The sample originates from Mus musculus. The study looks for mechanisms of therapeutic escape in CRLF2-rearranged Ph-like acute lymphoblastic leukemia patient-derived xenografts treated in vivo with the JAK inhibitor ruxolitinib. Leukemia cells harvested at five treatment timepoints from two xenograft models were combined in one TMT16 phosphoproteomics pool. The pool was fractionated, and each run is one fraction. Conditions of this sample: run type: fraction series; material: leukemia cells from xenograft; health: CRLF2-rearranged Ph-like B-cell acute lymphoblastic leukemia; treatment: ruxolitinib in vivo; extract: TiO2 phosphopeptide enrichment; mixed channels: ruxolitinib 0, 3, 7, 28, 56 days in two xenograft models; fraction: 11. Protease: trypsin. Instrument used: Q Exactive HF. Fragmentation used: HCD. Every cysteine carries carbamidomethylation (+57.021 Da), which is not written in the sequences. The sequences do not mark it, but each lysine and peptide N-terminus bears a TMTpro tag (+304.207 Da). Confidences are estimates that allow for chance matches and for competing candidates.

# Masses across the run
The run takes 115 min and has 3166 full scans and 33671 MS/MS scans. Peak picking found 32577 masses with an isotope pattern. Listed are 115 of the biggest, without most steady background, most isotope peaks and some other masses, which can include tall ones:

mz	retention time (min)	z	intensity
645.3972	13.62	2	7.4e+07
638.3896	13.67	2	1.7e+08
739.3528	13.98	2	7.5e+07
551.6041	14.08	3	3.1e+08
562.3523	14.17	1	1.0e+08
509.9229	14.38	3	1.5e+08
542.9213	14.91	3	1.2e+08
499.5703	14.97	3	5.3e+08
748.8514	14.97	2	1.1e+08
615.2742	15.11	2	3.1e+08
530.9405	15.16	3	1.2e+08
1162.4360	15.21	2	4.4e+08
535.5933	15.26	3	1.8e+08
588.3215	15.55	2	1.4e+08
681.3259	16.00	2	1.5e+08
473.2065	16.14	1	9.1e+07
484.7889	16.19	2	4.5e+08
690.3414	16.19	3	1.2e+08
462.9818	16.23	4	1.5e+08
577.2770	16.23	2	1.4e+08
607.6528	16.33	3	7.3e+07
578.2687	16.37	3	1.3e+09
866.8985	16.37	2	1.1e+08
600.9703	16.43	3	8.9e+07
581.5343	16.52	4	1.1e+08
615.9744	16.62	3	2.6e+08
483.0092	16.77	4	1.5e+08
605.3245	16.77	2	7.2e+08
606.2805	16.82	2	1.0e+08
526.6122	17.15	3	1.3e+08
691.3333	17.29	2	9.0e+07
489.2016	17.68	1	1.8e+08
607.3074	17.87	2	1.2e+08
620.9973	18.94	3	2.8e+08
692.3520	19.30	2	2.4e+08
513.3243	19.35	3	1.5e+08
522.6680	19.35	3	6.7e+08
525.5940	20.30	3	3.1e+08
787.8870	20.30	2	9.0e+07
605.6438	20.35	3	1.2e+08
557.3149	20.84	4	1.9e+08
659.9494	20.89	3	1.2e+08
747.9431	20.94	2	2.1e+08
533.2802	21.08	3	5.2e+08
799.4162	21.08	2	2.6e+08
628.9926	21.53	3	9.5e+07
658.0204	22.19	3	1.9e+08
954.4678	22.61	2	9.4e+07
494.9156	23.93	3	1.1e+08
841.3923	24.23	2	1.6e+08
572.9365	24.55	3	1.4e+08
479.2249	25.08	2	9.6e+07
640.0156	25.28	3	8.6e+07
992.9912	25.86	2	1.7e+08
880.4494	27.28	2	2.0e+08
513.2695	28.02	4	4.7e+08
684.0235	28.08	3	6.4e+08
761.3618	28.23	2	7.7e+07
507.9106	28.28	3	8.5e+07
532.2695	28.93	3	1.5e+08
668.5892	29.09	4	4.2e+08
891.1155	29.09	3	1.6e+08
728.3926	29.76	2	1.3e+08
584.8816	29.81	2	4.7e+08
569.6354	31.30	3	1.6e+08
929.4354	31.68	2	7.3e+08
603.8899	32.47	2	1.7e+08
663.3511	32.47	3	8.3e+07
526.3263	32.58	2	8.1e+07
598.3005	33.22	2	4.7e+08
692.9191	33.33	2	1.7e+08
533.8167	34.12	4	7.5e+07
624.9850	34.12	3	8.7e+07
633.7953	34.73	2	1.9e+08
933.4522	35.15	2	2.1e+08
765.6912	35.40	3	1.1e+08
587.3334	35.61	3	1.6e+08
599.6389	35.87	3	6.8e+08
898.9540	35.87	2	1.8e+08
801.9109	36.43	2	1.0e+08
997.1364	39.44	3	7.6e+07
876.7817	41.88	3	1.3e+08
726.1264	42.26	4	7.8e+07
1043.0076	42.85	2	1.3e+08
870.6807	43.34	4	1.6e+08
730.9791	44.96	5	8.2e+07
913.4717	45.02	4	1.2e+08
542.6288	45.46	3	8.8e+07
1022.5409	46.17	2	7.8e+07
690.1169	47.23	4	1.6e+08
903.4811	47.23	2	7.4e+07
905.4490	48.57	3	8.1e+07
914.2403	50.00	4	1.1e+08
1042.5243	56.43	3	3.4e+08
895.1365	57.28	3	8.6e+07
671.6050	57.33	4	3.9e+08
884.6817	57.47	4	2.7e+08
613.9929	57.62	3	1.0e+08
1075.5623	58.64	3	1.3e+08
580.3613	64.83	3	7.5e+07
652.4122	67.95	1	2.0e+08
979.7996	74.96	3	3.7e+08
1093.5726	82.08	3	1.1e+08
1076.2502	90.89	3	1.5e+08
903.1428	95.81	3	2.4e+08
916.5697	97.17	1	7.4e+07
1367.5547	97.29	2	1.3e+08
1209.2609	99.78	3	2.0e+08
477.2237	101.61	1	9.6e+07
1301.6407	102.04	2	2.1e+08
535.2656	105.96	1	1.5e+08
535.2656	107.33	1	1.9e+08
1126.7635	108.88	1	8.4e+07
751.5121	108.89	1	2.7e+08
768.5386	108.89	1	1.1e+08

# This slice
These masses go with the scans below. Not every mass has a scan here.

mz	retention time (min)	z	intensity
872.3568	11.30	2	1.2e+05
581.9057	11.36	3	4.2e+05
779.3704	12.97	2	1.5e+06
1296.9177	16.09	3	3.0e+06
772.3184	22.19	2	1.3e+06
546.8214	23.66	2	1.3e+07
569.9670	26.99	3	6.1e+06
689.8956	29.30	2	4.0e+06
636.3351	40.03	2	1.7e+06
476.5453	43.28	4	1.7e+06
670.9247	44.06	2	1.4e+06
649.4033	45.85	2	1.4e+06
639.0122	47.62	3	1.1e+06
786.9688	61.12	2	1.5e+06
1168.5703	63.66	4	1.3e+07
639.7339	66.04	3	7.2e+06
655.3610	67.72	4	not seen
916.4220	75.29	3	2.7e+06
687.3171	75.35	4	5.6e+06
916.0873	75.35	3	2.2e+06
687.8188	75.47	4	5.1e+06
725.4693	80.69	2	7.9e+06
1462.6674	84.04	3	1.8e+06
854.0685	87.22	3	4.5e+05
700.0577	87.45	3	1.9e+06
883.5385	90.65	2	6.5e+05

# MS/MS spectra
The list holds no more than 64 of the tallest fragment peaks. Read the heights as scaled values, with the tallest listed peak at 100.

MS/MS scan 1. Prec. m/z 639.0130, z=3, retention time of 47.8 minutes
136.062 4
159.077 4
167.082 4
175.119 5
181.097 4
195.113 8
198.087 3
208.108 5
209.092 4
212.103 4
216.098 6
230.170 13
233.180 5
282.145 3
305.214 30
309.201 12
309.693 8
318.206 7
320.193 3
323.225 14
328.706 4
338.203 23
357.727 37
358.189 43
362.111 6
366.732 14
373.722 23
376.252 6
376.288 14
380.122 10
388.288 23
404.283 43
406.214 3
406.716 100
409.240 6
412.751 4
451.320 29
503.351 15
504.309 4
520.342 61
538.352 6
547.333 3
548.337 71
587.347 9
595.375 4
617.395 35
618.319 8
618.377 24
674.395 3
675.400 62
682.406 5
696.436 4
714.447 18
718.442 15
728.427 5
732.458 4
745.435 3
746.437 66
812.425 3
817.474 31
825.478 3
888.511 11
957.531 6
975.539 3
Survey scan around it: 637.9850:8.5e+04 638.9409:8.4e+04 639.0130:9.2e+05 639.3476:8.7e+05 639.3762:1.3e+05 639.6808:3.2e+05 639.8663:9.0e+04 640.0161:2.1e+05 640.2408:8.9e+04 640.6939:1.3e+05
Assignments:
451.320 → y1 +K
538.352 → y2 +S
318.206 → y3²⁺ +P
732.458 → y4 +P
366.732 → y4²⁺
404.283 → b1 +V
503.351 → b2 +V
618.377 → b3 +N[Deamidated]
675.400 → b4 +G
746.437 → b5 +A
817.474 → b6 +A
888.511 → b7 +A
520.342 → y2-H2O
617.395 → y3-H2O
309.201 → y3-H2O²⁺
309.693 → y3-NH3²⁺
714.447 → y4-H2O
357.727 → y4-H2O²⁺
728.427 → b5-H2O
957.531 → b8-H3PO4
376.288 → a1
718.442 → a5
195.113 → int(PP)
282.145 → int(PPS)
305.214 → cleaved tag
Proposed sequence: VVN[Deamidated]GAAAS[Phospho]QPPSK
Confidence in the match: 45%
Could also be: none close

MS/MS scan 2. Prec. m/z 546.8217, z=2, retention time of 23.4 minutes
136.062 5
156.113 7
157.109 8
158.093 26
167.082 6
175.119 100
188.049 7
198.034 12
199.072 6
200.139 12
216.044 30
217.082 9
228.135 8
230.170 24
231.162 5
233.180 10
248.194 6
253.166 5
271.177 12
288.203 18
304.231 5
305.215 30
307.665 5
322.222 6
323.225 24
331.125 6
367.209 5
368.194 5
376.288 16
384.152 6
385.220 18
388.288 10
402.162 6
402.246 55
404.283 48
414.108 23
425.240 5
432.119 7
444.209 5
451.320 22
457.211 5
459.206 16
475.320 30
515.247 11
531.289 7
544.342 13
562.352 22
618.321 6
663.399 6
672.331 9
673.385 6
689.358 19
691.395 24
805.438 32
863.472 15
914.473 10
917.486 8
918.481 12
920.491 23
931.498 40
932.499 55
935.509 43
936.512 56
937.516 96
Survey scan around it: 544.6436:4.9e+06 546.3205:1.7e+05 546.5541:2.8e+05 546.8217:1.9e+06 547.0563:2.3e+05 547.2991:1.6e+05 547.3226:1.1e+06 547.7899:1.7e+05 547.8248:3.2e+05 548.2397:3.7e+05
Assignments:
175.119 → y1 +R
288.203 → y2 +I
689.358 → y6
404.283 → b1 +V
805.438 → b5
157.109 → y1-H2O
158.093 → y1-NH3
271.177 → y2-NH3
307.665 → y5-H2O²⁺
672.331 → y6-NH3
376.288 → a1
402.162 → int(GQSE)
305.215 → cleaved tag
Proposed sequence: VGQSEIR
Confidence in the match: 55%
Could also be: none close

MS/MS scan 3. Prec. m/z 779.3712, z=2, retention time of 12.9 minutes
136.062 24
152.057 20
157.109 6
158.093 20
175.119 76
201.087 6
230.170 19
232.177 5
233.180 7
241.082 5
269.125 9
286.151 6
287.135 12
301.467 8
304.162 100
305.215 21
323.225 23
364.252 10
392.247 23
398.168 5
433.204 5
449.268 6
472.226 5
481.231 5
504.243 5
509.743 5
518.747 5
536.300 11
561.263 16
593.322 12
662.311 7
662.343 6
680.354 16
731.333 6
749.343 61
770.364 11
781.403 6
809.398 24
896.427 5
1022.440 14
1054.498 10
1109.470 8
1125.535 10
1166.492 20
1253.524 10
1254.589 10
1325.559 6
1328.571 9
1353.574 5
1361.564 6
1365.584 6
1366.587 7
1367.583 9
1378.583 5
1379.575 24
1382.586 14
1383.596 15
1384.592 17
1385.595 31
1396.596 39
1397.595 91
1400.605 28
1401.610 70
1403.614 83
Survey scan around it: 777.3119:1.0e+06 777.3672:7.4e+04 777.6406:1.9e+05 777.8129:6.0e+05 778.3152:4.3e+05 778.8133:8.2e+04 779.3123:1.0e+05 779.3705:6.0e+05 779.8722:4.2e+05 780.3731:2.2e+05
Assignments:
175.119 → y1 +R
304.162 → y2 +E
433.204 → y3 +E
504.243 → y4 +A
561.263 → y5 +G
662.311 → y6 +T
749.343 → y7 +S
1022.440 → y10 +GSE
1109.470 → y11 +S
1166.492 → y12 +G
392.247 → b1 +S
449.268 → b2 +G
536.300 → b3 +S
593.322 → b4 +G
680.354 → b5 +S
809.398 → b6 +E
896.427 → b7 +S
1054.498 → b9 +TG
1125.535 → b10 +A
1254.589 → b11 +E
157.109 → y1-H2O
158.093 → y1-NH3
286.151 → y2-H2O
287.135 → y2-NH3
731.333 → y7-H2O
662.343 → b5-H2O
364.252 → a1
781.403 → a6
770.364 → parent-H2O²⁺
201.087 → int(AE)
305.215 → cleaved tag
Proposed sequence: SGSGSESTGAEER
Confidence in the match: 99%
Could also be: none close

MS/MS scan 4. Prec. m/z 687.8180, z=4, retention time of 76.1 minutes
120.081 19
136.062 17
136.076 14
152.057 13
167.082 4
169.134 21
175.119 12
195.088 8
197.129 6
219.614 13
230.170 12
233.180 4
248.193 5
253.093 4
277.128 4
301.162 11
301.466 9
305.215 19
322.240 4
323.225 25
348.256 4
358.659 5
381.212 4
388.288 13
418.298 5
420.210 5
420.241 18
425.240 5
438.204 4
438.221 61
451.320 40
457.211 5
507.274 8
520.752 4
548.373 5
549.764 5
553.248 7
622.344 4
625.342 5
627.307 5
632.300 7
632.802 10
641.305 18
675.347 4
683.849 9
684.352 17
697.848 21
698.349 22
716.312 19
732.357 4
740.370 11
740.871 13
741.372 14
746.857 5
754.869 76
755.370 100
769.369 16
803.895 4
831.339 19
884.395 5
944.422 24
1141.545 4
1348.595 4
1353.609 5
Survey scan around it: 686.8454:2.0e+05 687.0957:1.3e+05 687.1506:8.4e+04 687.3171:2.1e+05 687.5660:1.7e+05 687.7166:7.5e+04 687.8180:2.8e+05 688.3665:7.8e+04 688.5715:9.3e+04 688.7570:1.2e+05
Assignments:
175.119 → y1 +R
420.241 → b1 +D
507.274 → b2 +S
769.369 → b4 +FD
884.395 → b5 +D
520.752 → b6²⁺ +R
641.305 → b9²⁺ +GPS
697.848 → b10²⁺ +L
754.869 → b11²⁺ +N
301.162 → y3-H3PO4
438.221 → y4-H3PO4
219.614 → y4-H3PO4²⁺
553.248 → y5-H3PO4
277.128 → y5-H3PO4²⁺
716.312 → y6-H3PO4
358.659 → y6-H3PO4²⁺
831.339 → y7-H3PO4
944.422 → y8-H3PO4
632.300 → b9-H2O²⁺
741.372 → a4
169.134 → int(PV-CO)
195.088 → int(HG)
197.129 → int(PV)
253.093 → int(DH)
425.240 → int(PVLD)
120.081 → imm F
136.076 → imm Y
305.215 → cleaved tag
632.802 → b9-H2O²⁺ M+1
698.349 → b10²⁺ M+1
755.370 → b11²⁺ M+1
Proposed sequence: DSFDDRGPSLNPVLDYDHGS[Phospho]R isolated at M+2
Confidence in the match: 98%
Could also be: none close

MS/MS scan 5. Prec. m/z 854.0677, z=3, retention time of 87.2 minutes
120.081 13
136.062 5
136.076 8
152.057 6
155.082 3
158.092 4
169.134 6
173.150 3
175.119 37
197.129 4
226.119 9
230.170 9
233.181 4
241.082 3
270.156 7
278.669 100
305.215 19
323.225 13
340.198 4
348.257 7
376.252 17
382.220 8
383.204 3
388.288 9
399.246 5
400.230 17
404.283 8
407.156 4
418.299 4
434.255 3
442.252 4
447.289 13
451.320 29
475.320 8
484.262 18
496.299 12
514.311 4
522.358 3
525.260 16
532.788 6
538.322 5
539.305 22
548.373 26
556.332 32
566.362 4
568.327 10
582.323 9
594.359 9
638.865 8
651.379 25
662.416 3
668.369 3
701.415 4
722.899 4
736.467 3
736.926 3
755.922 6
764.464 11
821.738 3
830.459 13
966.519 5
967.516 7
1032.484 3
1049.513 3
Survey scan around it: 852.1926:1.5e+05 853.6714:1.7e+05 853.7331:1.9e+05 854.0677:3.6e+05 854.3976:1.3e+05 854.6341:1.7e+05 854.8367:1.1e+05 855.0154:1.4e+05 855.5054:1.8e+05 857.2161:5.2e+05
Assignments:
175.119 → y1 +R
556.332 → y4 +PQR
278.669 → y4²⁺
1049.513 → y9
525.260 → y9²⁺
376.252 → b1 +A
447.289 → b2 +A
594.359 → b3 +F
651.379 → b4 +G
764.464 → b5 +I
966.519 → b7 +SD
158.092 → y1-NH3
442.252 → y3-NH3
538.322 → y4-H2O
539.305 → y4-NH3
270.156 → y4-NH3²⁺
1032.484 → y9-NH3
348.257 → a1
566.362 → a3
736.467 → a5
226.119 → int(PQ)
382.220 → int(PQR)
120.081 → imm F
136.076 → imm Y
305.215 → cleaved tag
967.516 → b7 M+1
Proposed sequence: AAFGISDS[Phospho]YVDGSSFDPQRR isolated at M+1
Confidence in the match: 55%
Could also be: AAFGISDSY[Phospho]VDGSSFDPQRR isolated at M+1 30%; AAFGIS[Phospho]DSYVDGSSFDPQRR isolated at M+1 5%
The peaks do not settle the modification site.

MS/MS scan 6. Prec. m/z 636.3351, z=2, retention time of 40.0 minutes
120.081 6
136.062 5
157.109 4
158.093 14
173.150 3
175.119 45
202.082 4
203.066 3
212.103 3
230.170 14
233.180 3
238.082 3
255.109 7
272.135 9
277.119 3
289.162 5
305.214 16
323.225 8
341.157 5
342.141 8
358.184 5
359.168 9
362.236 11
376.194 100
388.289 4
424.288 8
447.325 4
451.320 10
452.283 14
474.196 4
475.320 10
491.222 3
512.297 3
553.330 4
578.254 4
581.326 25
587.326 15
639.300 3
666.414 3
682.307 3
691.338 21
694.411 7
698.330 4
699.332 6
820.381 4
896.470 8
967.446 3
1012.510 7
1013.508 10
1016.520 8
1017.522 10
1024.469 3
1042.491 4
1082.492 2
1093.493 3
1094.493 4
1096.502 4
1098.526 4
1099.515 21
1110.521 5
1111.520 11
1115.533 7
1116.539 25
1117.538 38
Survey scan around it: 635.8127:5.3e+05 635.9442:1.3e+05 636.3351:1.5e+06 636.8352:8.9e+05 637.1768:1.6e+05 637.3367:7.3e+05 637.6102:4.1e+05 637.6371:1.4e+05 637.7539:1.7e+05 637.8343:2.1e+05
Assignments:
175.119 → y1 +R
289.162 → y2 +N
376.194 → y3 +S
491.222 → y4 +D
578.254 → y5 +S
691.338 → y6 +I
820.381 → y7 +E
452.283 → b1 +F
581.326 → b2 +E
694.411 → b3 +I
896.470 → b5 +SD
157.109 → y1-H2O
158.093 → y1-NH3
272.135 → y2-NH3
358.184 → y3-H2O
359.168 → y3-NH3
474.196 → y4-NH3
424.288 → a1
553.330 → a2
666.414 → a3
202.082 → int(SN)
203.066 → int(SD)
120.081 → imm F
305.214 → cleaved tag
Proposed sequence: FEISDSNR
Confidence in the match: 99%
Could also be: none close

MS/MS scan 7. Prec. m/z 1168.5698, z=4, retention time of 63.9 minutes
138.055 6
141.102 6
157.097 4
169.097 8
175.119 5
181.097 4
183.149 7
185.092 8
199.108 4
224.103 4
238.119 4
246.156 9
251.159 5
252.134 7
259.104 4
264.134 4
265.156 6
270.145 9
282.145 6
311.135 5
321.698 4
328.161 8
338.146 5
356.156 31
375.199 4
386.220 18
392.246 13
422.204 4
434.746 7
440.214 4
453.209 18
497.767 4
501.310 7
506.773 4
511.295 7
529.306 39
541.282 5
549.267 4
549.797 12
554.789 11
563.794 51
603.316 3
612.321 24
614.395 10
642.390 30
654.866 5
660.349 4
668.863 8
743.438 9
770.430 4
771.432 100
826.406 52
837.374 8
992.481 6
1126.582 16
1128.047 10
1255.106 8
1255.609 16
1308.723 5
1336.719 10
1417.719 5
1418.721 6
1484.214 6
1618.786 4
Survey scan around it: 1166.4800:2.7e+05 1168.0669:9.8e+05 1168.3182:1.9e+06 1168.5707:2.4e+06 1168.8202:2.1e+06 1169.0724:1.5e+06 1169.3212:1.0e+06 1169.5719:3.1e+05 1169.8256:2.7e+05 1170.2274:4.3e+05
Assignments:
175.119 → y1 +R
392.246 → b1 +S
529.306 → b2 +H
265.156 → b2²⁺
642.390 → b3 +L
321.698 → b3²⁺
743.438 → b4 +T
511.295 → b2-H2O
501.310 → a2
614.395 → a3
Proposed sequence: SHLTKDFQKESLSM[Oxidation]DMELNELESGN[Deamidated]GDEEGVDR isolated at M+2
Confidence in the match: 25%
Could also be: SHLTKDFQKESLSM[Oxidation]DMELN[Deamidated]ELESGNGDEEGVDR isolated at M+2 15%; SHLTKDFQKESLSMDM[Oxidation]ELNELESGNGDEEGVDR isolated at M+3 5%; SHLTKDFQKESLSM[Oxidation]DMELNELESGNGDEEGVDR isolated at M+3 5%

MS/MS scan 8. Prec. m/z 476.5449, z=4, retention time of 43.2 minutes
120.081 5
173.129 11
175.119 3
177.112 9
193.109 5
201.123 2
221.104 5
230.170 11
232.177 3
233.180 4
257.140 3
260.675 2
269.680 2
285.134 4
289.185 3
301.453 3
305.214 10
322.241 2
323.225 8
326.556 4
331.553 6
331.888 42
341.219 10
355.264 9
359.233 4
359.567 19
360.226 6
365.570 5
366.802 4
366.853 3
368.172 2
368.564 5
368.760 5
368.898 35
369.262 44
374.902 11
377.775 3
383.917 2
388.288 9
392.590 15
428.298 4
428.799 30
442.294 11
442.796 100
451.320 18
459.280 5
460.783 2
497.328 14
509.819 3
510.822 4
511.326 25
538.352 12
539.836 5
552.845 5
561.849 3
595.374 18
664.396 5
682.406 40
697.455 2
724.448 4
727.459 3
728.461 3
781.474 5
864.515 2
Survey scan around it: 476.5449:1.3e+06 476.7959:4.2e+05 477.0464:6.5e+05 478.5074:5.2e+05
Assignments:
451.320 → y1 +K
538.352 → y2 +S
269.680 → y2²⁺
595.374 → y3 +G
682.406 → y4 +S
781.474 → y5 +V
369.262 → b1²⁺ +K
442.796 → b2²⁺ +F
511.326 → b3²⁺ +H
341.219 → b3³⁺
561.849 → b4²⁺ +T
374.902 → b4³⁺
260.675 → y2-H2O²⁺
289.185 → y3-H2O²⁺
664.396 → y4-H2O
864.515 → y6-H2O
552.845 → b4-H2O²⁺
173.129 → int(TV-CO)
201.123 → int(TV)
257.140 → int(FH-CO)
285.134 → int(FH)
120.081 → imm F
305.214 → cleaved tag
Proposed sequence: KFHTVSGSK
Confidence in the match: 99%
Could also be: none close

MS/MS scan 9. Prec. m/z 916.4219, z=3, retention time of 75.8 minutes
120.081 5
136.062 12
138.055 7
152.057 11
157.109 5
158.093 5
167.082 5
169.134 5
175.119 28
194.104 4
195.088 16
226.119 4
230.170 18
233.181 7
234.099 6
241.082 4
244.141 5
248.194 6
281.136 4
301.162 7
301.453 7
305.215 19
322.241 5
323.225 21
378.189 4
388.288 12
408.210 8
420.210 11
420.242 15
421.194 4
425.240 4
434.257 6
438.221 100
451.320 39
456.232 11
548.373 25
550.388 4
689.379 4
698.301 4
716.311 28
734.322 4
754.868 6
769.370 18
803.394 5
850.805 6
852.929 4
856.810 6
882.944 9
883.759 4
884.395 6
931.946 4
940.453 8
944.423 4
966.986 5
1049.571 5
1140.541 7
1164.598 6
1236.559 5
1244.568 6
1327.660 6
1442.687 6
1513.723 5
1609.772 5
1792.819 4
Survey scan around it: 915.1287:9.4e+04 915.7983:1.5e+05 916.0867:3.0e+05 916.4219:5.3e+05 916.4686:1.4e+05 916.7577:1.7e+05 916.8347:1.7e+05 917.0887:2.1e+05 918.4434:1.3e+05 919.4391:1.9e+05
Assignments:
175.119 → y1 +R
420.242 → b1 +D
769.370 → b4 +SFD
884.395 → b5 +D
754.868 → b11²⁺
803.394 → b12²⁺ +P
852.929 → b13²⁺ +V
966.986 → b15²⁺ +LD
157.109 → y1-H2O
158.093 → y1-NH3
244.141 → y2-H3PO4
301.162 → y3-H3PO4
438.221 → y4-H3PO4
716.311 → y6-H3PO4
944.423 → y8-H3PO4
1140.541 → y10-H3PO4
882.944 → y16-H3PO4²⁺
940.453 → y17-H3PO4²⁺
195.088 → int(HG)
425.240 → int(PVLD)
120.081 → imm F
305.215 → cleaved tag
Proposed sequence: DSFDDRGPSLNPVLDYDHGS[Phospho]R isolated at M+1
Confidence in the match: 95%
Could also be: none close

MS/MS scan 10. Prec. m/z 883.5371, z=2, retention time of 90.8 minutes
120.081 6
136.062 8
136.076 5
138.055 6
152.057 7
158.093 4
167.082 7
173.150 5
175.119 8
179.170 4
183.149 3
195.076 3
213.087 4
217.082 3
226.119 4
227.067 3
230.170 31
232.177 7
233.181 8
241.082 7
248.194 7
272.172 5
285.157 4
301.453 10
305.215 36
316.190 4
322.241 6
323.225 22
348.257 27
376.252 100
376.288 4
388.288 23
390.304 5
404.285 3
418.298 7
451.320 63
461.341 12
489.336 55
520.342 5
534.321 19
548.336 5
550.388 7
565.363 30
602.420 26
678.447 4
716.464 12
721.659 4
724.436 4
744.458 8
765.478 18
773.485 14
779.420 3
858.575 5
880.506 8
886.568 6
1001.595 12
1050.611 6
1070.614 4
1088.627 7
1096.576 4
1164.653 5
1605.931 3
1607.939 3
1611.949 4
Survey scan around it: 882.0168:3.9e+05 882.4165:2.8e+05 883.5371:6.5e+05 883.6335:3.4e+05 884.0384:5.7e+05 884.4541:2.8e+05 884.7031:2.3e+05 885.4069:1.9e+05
Assignments:
451.320 → y1 +K
565.363 → y2 +N
678.447 → y3 +I
765.478 → y4 +S
880.506 → y5 +D
1050.611 → y7 +GI
1164.653 → y8 +N
376.252 → b1 +A
489.336 → b2 +I
602.420 → b3 +L
716.464 → b4 +N
773.485 → b5 +G
886.568 → b6 +I
1001.595 → b7 +D
1088.627 → b8 +S
548.336 → y2-NH3
1070.614 → b8-H2O
348.257 → a1
461.341 → a2
858.575 → a6
285.157 → int(LNG)
305.215 → cleaved tag
Proposed sequence: AILNGIDSINK
Confidence in the match: 99%
Could also be: none close

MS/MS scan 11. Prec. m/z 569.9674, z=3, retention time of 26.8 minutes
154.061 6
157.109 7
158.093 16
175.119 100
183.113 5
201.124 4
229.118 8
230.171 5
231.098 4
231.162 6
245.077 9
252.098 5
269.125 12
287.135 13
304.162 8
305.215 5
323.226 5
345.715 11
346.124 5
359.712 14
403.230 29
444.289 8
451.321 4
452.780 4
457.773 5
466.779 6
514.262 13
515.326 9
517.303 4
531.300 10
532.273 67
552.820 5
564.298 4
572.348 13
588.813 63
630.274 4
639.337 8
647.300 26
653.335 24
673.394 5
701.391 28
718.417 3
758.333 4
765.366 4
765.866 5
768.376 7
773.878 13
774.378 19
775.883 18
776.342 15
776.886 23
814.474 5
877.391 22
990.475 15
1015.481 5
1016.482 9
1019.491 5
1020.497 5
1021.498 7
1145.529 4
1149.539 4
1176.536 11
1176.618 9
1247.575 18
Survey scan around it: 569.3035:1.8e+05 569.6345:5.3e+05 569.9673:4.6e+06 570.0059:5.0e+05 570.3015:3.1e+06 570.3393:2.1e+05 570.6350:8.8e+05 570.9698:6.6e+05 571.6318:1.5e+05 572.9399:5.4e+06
Assignments:
175.119 → y1 +R
304.162 → y2 +E
403.230 → y3 +V
532.273 → y4 +E
647.300 → y5 +D
776.342 → y6 +E
877.391 → y7 +T
990.475 → y8 +L
1176.536 → y10 +GE
1247.575 → y11 +A
231.162 → b1²⁺ +R
718.417 → b4 +AGE
359.712 → b4²⁺
466.779 → b6²⁺ +LT
531.300 → b7²⁺ +E
1176.618 → b8 +D
588.813 → b8²⁺
653.335 → b9²⁺ +E
157.109 → y1-H2O
158.093 → y1-NH3
287.135 → y2-NH3
514.262 → y4-H2O
630.274 → y5-NH3
758.333 → y6-H2O
515.326 → b2-NH3
572.348 → b3-NH3
701.391 → b4-NH3
814.474 → b5-NH3
457.773 → b6-H2O²⁺
201.124 → int(EV-CO)
229.118 → int(EV)
231.098 → int(TE)
245.077 → int(ED)
346.124 → int(TED)
305.215 → cleaved tag
Proposed sequence: RAGELTEDEVER
Confidence in the match: 99%
Could also be: none close

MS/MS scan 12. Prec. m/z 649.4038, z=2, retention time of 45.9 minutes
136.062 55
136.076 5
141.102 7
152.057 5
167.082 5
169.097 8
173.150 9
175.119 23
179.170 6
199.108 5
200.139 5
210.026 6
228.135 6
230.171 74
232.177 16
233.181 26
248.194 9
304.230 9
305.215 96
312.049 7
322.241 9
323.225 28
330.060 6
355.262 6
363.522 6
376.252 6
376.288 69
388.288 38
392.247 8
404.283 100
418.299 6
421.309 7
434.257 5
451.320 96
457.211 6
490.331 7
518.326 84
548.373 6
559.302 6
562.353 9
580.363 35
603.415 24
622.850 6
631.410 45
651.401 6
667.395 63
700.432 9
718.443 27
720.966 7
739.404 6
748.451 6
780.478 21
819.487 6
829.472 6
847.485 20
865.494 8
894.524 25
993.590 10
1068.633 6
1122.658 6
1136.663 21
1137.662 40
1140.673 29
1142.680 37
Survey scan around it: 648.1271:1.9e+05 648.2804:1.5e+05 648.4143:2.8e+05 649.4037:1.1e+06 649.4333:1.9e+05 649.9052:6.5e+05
Assignments:
451.320 → y1 +K
580.363 → y2 +E
780.478 → y4 +VT
894.524 → y6 +GG
404.283 → b1 +V
518.326 → b3 +GG
718.443 → b5 +VT
847.485 → b6 +E
562.353 → y2-H2O
819.487 → y5-H2O
700.432 → b5-H2O
829.472 → b6-H2O
376.288 → a1
490.331 → a3
305.215 → cleaved tag
Proposed sequence: VGGVTEK
Confidence in the match: 70%
Could also be: none close

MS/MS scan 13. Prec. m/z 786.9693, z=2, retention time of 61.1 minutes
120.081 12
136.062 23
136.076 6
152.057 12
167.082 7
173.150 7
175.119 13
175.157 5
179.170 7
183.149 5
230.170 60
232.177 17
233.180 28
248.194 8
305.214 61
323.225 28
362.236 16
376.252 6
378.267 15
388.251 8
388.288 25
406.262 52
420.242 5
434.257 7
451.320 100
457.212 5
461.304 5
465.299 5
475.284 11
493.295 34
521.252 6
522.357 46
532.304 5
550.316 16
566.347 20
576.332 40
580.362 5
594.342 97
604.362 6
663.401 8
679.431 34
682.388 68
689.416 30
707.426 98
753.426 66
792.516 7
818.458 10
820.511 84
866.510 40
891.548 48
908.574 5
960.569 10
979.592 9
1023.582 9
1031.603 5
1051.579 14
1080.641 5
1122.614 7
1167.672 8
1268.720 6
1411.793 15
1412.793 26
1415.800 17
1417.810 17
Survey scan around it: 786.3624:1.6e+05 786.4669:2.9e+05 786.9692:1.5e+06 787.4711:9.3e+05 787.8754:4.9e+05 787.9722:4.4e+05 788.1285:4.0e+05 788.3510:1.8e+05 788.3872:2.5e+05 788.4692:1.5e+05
Assignments:
451.320 → y1 +K
522.357 → y2 +A
682.388 → y3 +C
753.426 → y4 +A
866.510 → y5 +L
979.592 → y6 +I
1080.641 → y7 +T
1167.672 → y8 +S
406.262 → b1 +T
493.295 → b2 +S
594.342 → b3 +T
707.426 → b4 +I
820.511 → b5 +L
891.548 → b6 +A
1051.579 → b7 +C
1122.614 → b8 +A
475.284 → b2-H2O
576.332 → b3-H2O
689.416 → b4-H2O
378.267 → a1
465.299 → a2
566.347 → a3
679.431 → a4
792.516 → a5
1023.582 → a7
305.214 → cleaved tag
Proposed sequence: TSTILACAK
Confidence in the match: 99%
Could also be: none close

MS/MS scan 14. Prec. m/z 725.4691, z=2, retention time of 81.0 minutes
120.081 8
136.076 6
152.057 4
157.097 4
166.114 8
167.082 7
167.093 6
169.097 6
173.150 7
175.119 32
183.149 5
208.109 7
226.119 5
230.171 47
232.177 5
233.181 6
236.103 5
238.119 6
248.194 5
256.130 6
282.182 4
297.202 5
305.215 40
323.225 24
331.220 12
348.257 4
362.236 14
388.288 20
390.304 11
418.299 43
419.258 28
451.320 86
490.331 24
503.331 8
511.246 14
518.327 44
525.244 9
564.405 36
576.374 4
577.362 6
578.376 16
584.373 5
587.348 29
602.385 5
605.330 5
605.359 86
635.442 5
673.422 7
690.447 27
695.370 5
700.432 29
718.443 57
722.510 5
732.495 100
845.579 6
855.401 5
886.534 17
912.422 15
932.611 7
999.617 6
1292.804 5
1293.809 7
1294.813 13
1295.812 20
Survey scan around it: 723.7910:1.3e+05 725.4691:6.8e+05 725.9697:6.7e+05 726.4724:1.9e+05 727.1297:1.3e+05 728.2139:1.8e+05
Assignments:
451.320 → y1 +K
564.405 → y2 +L
635.442 → y3 +A
732.495 → y4 +P
845.579 → y5 +L
932.611 → y6 +S
362.236 → b1 +G
419.258 → b2 +G
518.327 → b3 +V
605.359 → b4 +S
718.443 → b5 +L
886.534 → b7 +PA
999.617 → b8 +L
587.348 → b4-H2O
700.432 → b5-H2O
490.331 → a3
577.362 → a4
690.447 → a5
157.097 → int(GV)
169.097 → int(PA)
282.182 → int(LPA)
305.215 → cleaved tag
Proposed sequence: GGVSLPALK
Confidence in the match: 99%
Could also be: none close

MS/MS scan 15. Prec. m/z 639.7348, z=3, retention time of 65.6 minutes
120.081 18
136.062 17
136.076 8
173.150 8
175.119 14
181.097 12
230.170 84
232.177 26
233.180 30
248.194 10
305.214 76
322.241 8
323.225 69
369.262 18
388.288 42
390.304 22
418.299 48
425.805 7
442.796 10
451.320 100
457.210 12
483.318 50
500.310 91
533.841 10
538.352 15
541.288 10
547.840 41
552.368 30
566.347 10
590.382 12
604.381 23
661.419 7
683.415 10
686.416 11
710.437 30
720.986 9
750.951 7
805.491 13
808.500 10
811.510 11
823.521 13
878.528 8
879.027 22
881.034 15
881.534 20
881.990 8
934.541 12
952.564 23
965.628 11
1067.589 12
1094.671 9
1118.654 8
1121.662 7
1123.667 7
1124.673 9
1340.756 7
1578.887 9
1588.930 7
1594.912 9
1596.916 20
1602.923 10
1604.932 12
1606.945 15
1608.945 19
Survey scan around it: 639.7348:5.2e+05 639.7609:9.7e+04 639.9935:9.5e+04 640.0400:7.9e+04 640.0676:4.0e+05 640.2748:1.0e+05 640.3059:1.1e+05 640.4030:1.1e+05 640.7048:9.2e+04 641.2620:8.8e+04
Assignments:
451.320 → y1 +K
552.368 → y2 +T
710.437 → y4 +AS
823.521 → y5 +L
952.564 → y6 +E
1067.589 → y7 +D
418.299 → b1 +L
425.805 → b2²⁺ +K
965.628 → b3 +D
483.318 → b3²⁺
1094.671 → b4 +E
547.840 → b4²⁺
604.381 → b5²⁺ +L
683.415 → b7²⁺ +AS
390.304 → a1
305.214 → cleaved tag
Proposed sequence: LKDELASTK
Confidence in the match: 99%
Could also be: none close

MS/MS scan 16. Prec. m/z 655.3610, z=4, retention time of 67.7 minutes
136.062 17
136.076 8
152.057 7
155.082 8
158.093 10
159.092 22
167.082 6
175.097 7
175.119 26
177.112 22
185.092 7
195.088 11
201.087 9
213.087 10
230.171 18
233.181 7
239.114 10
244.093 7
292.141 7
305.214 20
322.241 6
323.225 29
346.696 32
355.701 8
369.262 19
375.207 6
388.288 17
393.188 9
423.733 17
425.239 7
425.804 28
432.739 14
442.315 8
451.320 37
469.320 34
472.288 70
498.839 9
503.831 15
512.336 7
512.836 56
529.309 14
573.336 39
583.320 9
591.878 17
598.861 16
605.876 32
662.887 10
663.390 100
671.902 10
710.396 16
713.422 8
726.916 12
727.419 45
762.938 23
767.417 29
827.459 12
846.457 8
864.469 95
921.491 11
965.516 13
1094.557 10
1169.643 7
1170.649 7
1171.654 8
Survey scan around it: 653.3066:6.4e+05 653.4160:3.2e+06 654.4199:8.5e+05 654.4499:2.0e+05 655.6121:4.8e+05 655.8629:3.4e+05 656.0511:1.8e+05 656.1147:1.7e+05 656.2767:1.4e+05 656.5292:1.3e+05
Assignments:
175.119 → y1 +R
472.288 → y4 +PSL
573.336 → y5 +T
710.396 → y6 +H
355.701 → y6²⁺
767.417 → y7 +G
864.469 → y8 +P
432.739 → y8²⁺
965.516 → y9 +T
1094.557 → y10 +E
369.262 → b1²⁺ +K
425.804 → b2²⁺ +L
469.320 → b3²⁺ +S
512.836 → b4²⁺ +S
605.876 → b5²⁺ +W
663.390 → b6²⁺ +D
727.419 → b7²⁺ +Q
762.938 → b8²⁺ +A
827.459 → b9²⁺ +E
158.093 → y1-NH3
346.696 → y6-H2O²⁺
375.207 → y7-H2O²⁺
846.457 → y8-H2O
423.733 → y8-H2O²⁺
503.831 → b4-H2O²⁺
155.082 → int(PG)
167.082 → int(PS-H2O)
185.092 → int(PS)
195.088 → int(GH)
201.087 → int(AE)
239.114 → int(HT)
244.093 → int(DQ)
292.141 → int(PGH)
393.188 → int(TPGH)
159.092 → imm W
305.214 → cleaved tag
Proposed sequence: KLSSWDQAETPGHTPSLR
Confidence in the match: 99%
Could also be: none close

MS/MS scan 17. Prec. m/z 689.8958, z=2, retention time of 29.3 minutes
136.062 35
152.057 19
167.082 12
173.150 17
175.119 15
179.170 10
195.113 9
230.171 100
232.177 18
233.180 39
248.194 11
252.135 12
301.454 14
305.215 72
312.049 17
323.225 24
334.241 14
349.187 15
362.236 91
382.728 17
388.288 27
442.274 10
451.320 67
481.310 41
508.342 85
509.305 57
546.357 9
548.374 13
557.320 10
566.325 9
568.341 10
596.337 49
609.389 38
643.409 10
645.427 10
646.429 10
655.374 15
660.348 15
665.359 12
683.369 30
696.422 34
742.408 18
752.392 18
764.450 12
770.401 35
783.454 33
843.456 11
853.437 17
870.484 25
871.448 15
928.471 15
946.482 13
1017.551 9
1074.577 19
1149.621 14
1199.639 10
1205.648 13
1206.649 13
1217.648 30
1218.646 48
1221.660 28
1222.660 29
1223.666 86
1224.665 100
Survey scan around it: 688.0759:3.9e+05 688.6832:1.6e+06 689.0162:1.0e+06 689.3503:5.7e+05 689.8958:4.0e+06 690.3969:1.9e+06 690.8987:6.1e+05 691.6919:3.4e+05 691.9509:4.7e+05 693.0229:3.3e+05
Assignments:
451.320 → y1 +K
508.342 → y2 +G
609.389 → y3 +T
696.422 → y4 +S
783.454 → y5 +S
870.484 → y6 +S
1017.551 → y7 +F
362.236 → b1 +G
509.305 → b2 +F
596.337 → b3 +S
683.369 → b4 +S
770.401 → b5 +S
871.448 → b6 +T
928.471 → b7 +G
665.359 → b4-H2O
752.392 → b5-H2O
853.437 → b6-H2O
334.241 → a1
481.310 → a2
568.341 → a3
655.374 → a4
742.408 → a5
843.456 → a6
305.215 → cleaved tag
Proposed sequence: GFSSSTGK
Confidence in the match: 99%
Could also be: none close

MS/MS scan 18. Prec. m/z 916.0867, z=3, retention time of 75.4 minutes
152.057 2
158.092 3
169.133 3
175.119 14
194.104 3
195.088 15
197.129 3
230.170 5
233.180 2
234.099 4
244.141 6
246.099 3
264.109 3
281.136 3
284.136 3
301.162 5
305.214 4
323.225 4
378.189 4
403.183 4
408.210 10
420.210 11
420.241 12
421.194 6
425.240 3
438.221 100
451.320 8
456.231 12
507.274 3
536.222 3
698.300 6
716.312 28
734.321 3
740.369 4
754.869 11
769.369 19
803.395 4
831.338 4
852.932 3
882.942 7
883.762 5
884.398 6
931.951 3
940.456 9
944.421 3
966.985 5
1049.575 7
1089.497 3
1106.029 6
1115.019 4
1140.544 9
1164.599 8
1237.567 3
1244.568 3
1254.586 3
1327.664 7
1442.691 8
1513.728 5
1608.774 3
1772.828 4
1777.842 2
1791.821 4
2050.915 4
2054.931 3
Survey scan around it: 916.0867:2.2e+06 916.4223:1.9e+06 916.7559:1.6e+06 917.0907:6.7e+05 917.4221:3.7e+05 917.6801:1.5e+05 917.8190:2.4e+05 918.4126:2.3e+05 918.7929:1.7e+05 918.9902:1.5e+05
Assignments:
175.119 → y1 +R
420.241 → b1 +D
507.274 → b2 +S
769.369 → b4 +FD
884.398 → b5 +D
754.869 → b11²⁺
803.395 → b12²⁺ +P
852.932 → b13²⁺ +V
966.985 → b15²⁺ +LD
1106.029 → b17²⁺ +YD
158.092 → y1-NH3
244.141 → y2-H3PO4
301.162 → y3-H3PO4
438.221 → y4-H3PO4
716.312 → y6-H3PO4
831.338 → y7-H3PO4
944.421 → y8-H3PO4
1140.544 → y10-H3PO4
1254.586 → y11-H3PO4
1608.774 → y15-H3PO4
882.942 → y16-H3PO4²⁺
940.456 → y17-H3PO4²⁺
1115.019 → y20-H3PO4²⁺
169.133 → int(PV-CO)
195.088 → int(HG)
197.129 → int(PV)
425.240 → int(PVLD)
305.214 → cleaved tag
Proposed sequence: DSFDDRGPSLNPVLDYDHGS[Phospho]R
Confidence in the match: 99%
Could also be: none close

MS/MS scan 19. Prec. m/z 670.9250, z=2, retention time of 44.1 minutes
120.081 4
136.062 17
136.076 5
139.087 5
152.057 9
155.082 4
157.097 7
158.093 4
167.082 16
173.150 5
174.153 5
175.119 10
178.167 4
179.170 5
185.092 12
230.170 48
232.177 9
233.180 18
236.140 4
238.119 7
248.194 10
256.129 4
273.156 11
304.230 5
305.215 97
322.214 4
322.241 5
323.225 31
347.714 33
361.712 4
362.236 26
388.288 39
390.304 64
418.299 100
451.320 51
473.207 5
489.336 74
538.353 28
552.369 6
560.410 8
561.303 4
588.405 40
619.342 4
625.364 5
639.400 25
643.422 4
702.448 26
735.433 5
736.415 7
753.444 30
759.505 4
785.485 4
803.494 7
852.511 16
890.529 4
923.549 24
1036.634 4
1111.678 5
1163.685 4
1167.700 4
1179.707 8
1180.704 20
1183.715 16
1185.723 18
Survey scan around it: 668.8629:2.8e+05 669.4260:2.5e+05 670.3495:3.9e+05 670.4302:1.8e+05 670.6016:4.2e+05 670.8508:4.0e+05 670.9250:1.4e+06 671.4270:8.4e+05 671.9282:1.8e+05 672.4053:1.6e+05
Assignments:
451.320 → y1 +K
552.369 → y2 +T
639.400 → y3 +S
753.444 → y4 +N
852.511 → y5 +V
923.549 → y6 +A
418.299 → b1 +L
489.336 → b2 +A
588.405 → b3 +V
702.448 → b4 +N
890.529 → b6 +ST
735.433 → y4-H2O
736.415 → y4-NH3
390.304 → a1
560.410 → a3
305.215 → cleaved tag
Proposed sequence: LAVNSTK
Confidence in the match: 99%
Could also be: none close

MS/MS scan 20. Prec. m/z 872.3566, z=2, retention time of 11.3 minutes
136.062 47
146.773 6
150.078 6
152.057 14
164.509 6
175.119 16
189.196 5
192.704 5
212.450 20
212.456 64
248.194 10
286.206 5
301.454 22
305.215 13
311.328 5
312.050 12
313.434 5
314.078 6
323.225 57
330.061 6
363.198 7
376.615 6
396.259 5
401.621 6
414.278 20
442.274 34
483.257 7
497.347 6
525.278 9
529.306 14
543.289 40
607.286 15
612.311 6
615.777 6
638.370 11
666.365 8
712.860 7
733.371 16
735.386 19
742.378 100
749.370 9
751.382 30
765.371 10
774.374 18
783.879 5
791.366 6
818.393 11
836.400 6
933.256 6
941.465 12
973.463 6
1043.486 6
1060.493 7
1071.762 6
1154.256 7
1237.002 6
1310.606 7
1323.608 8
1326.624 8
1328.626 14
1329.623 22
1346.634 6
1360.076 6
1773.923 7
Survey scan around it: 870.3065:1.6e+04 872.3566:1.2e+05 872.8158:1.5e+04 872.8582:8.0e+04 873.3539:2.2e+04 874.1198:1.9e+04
Assignments:
175.119 → y1 +R
363.198 → y3 +ST
607.286 → y5 +PM[Oxidation]
442.274 → b1 +H
529.306 → b2 +S
666.365 → b3 +H
543.289 → y5-CH4SO
735.386 → b4-H3PO4
414.278 → a1
638.370 → a3
305.215 → cleaved tag
Proposed sequence: HSHS[Phospho]HS[Phospho]PM[Oxidation]STR
Confidence in the match: 99%
Could also be: none close

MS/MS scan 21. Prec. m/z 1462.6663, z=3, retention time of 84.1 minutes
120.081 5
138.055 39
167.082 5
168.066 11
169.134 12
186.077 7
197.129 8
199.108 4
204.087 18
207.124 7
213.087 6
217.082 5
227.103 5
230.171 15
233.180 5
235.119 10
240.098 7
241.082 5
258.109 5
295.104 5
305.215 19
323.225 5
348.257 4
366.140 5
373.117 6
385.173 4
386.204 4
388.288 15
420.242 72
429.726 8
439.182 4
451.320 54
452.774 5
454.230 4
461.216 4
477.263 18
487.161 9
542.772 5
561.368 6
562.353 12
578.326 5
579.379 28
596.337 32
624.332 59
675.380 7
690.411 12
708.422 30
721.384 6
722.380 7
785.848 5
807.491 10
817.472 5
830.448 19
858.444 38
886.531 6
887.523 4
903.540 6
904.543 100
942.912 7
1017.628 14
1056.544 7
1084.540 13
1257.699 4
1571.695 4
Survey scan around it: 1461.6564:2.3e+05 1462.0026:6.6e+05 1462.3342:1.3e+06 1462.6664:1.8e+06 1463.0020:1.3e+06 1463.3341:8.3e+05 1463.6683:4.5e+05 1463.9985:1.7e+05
Assignments: none made
Proposed sequence: unknown

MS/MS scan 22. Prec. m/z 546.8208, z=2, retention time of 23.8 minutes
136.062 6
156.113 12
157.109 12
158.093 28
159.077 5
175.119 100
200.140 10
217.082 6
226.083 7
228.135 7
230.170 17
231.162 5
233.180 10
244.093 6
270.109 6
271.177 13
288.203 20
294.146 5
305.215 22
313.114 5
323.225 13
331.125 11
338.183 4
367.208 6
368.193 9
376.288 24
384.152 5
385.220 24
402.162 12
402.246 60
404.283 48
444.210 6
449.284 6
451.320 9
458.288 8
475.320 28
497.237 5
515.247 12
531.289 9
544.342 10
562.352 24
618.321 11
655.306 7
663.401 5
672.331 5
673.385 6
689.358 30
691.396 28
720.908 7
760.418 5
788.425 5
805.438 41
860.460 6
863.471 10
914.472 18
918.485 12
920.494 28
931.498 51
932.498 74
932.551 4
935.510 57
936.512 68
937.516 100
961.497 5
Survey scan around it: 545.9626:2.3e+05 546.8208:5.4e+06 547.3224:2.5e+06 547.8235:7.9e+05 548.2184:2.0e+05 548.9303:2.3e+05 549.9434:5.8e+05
Assignments:
175.119 → y1 +R
288.203 → y2 +I
689.358 → y6
404.283 → b1 +V
805.438 → b5
157.109 → y1-H2O
158.093 → y1-NH3
271.177 → y2-NH3
672.331 → y6-NH3
376.288 → a1
402.162 → int(GQSE)
305.215 → cleaved tag
Proposed sequence: VGQSEIR
Confidence in the match: 55%
Could also be: none close

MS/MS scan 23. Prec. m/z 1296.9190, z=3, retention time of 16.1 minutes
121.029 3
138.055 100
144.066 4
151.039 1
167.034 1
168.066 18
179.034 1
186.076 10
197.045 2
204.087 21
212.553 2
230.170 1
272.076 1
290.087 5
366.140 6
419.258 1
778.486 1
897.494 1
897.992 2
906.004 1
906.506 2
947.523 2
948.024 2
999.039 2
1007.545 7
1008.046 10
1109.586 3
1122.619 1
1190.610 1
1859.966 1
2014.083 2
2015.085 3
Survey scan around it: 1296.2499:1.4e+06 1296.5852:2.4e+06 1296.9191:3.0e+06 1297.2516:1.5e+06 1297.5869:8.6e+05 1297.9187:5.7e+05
Assignments:
778.486 → y4
1122.619 → y8
419.258 → b1 +N
947.523 → y6-NH3
138.055 → HexNAc fragment oxonium
144.066 → HexNAc fragment oxonium
168.066 → HexNAc-2H2O oxonium
186.076 → HexNAc-H2O oxonium
204.087 → HexNAc oxonium
366.140 → HexHexNAc oxonium
906.004 → Y0²⁺
1007.545 → Y1²⁺
2014.083 → Y1
906.506 → Y0²⁺ M+1
1008.046 → Y1²⁺ M+1
2015.085 → Y1 M+1
Proposed sequence: NGVNGTGENGRK carrying about 2077 Da of N-glycan of unsettled composition, taking the precursor as the M+1 isotope peak
Confidence in the match: 90%
Could also be: none close

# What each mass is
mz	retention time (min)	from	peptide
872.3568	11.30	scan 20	HSHS[Phospho]HS[Phospho]PM[Oxidation]STR
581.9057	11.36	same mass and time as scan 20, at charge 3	HSHS[Phospho]HS[Phospho]PM[Oxidation]STR
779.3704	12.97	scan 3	SGSGSESTGAEER
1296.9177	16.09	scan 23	NGVNGTGENGRK with an N-glycan of about 2077 Da, composition not settled, taking the precursor as the M+1 isotope peak
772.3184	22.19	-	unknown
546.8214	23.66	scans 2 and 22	VGQSEIR (uncertain)
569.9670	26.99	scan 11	RAGELTEDEVER
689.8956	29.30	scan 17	GFSSSTGK
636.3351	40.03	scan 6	FEISDSNR
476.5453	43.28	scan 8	KFHTVSGSK
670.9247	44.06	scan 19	LAVNSTK
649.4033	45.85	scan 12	VGGVTEK (uncertain)
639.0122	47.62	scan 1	VVN[Deamidated]GAAAS[Phospho]QPPSK (only a guess)
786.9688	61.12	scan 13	TSTILACAK
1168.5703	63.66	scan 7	SHLTKDFQKESLSM[Oxidation]DMELNELESGN[Deamidated]GDEEGVDR isolated at M+2 (only a guess)
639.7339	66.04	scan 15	LKDELASTK
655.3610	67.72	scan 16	KLSSWDQAETPGHTPSLR
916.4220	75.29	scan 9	DSFDDRGPSLNPVLDYDHGS[Phospho]R isolated at M+1
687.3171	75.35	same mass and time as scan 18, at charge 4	DSFDDRGPSLNPVLDYDHGS[Phospho]R
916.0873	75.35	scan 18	DSFDDRGPSLNPVLDYDHGS[Phospho]R
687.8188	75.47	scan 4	DSFDDRGPSLNPVLDYDHGS[Phospho]R isolated at M+2
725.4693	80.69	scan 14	GGVSLPALK
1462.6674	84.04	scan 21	unknown
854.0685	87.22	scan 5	AAFGISDS[Phospho]YVDGSSFDPQRR isolated at M+1 (site uncertain)
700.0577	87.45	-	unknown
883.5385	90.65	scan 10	AILNGIDSINK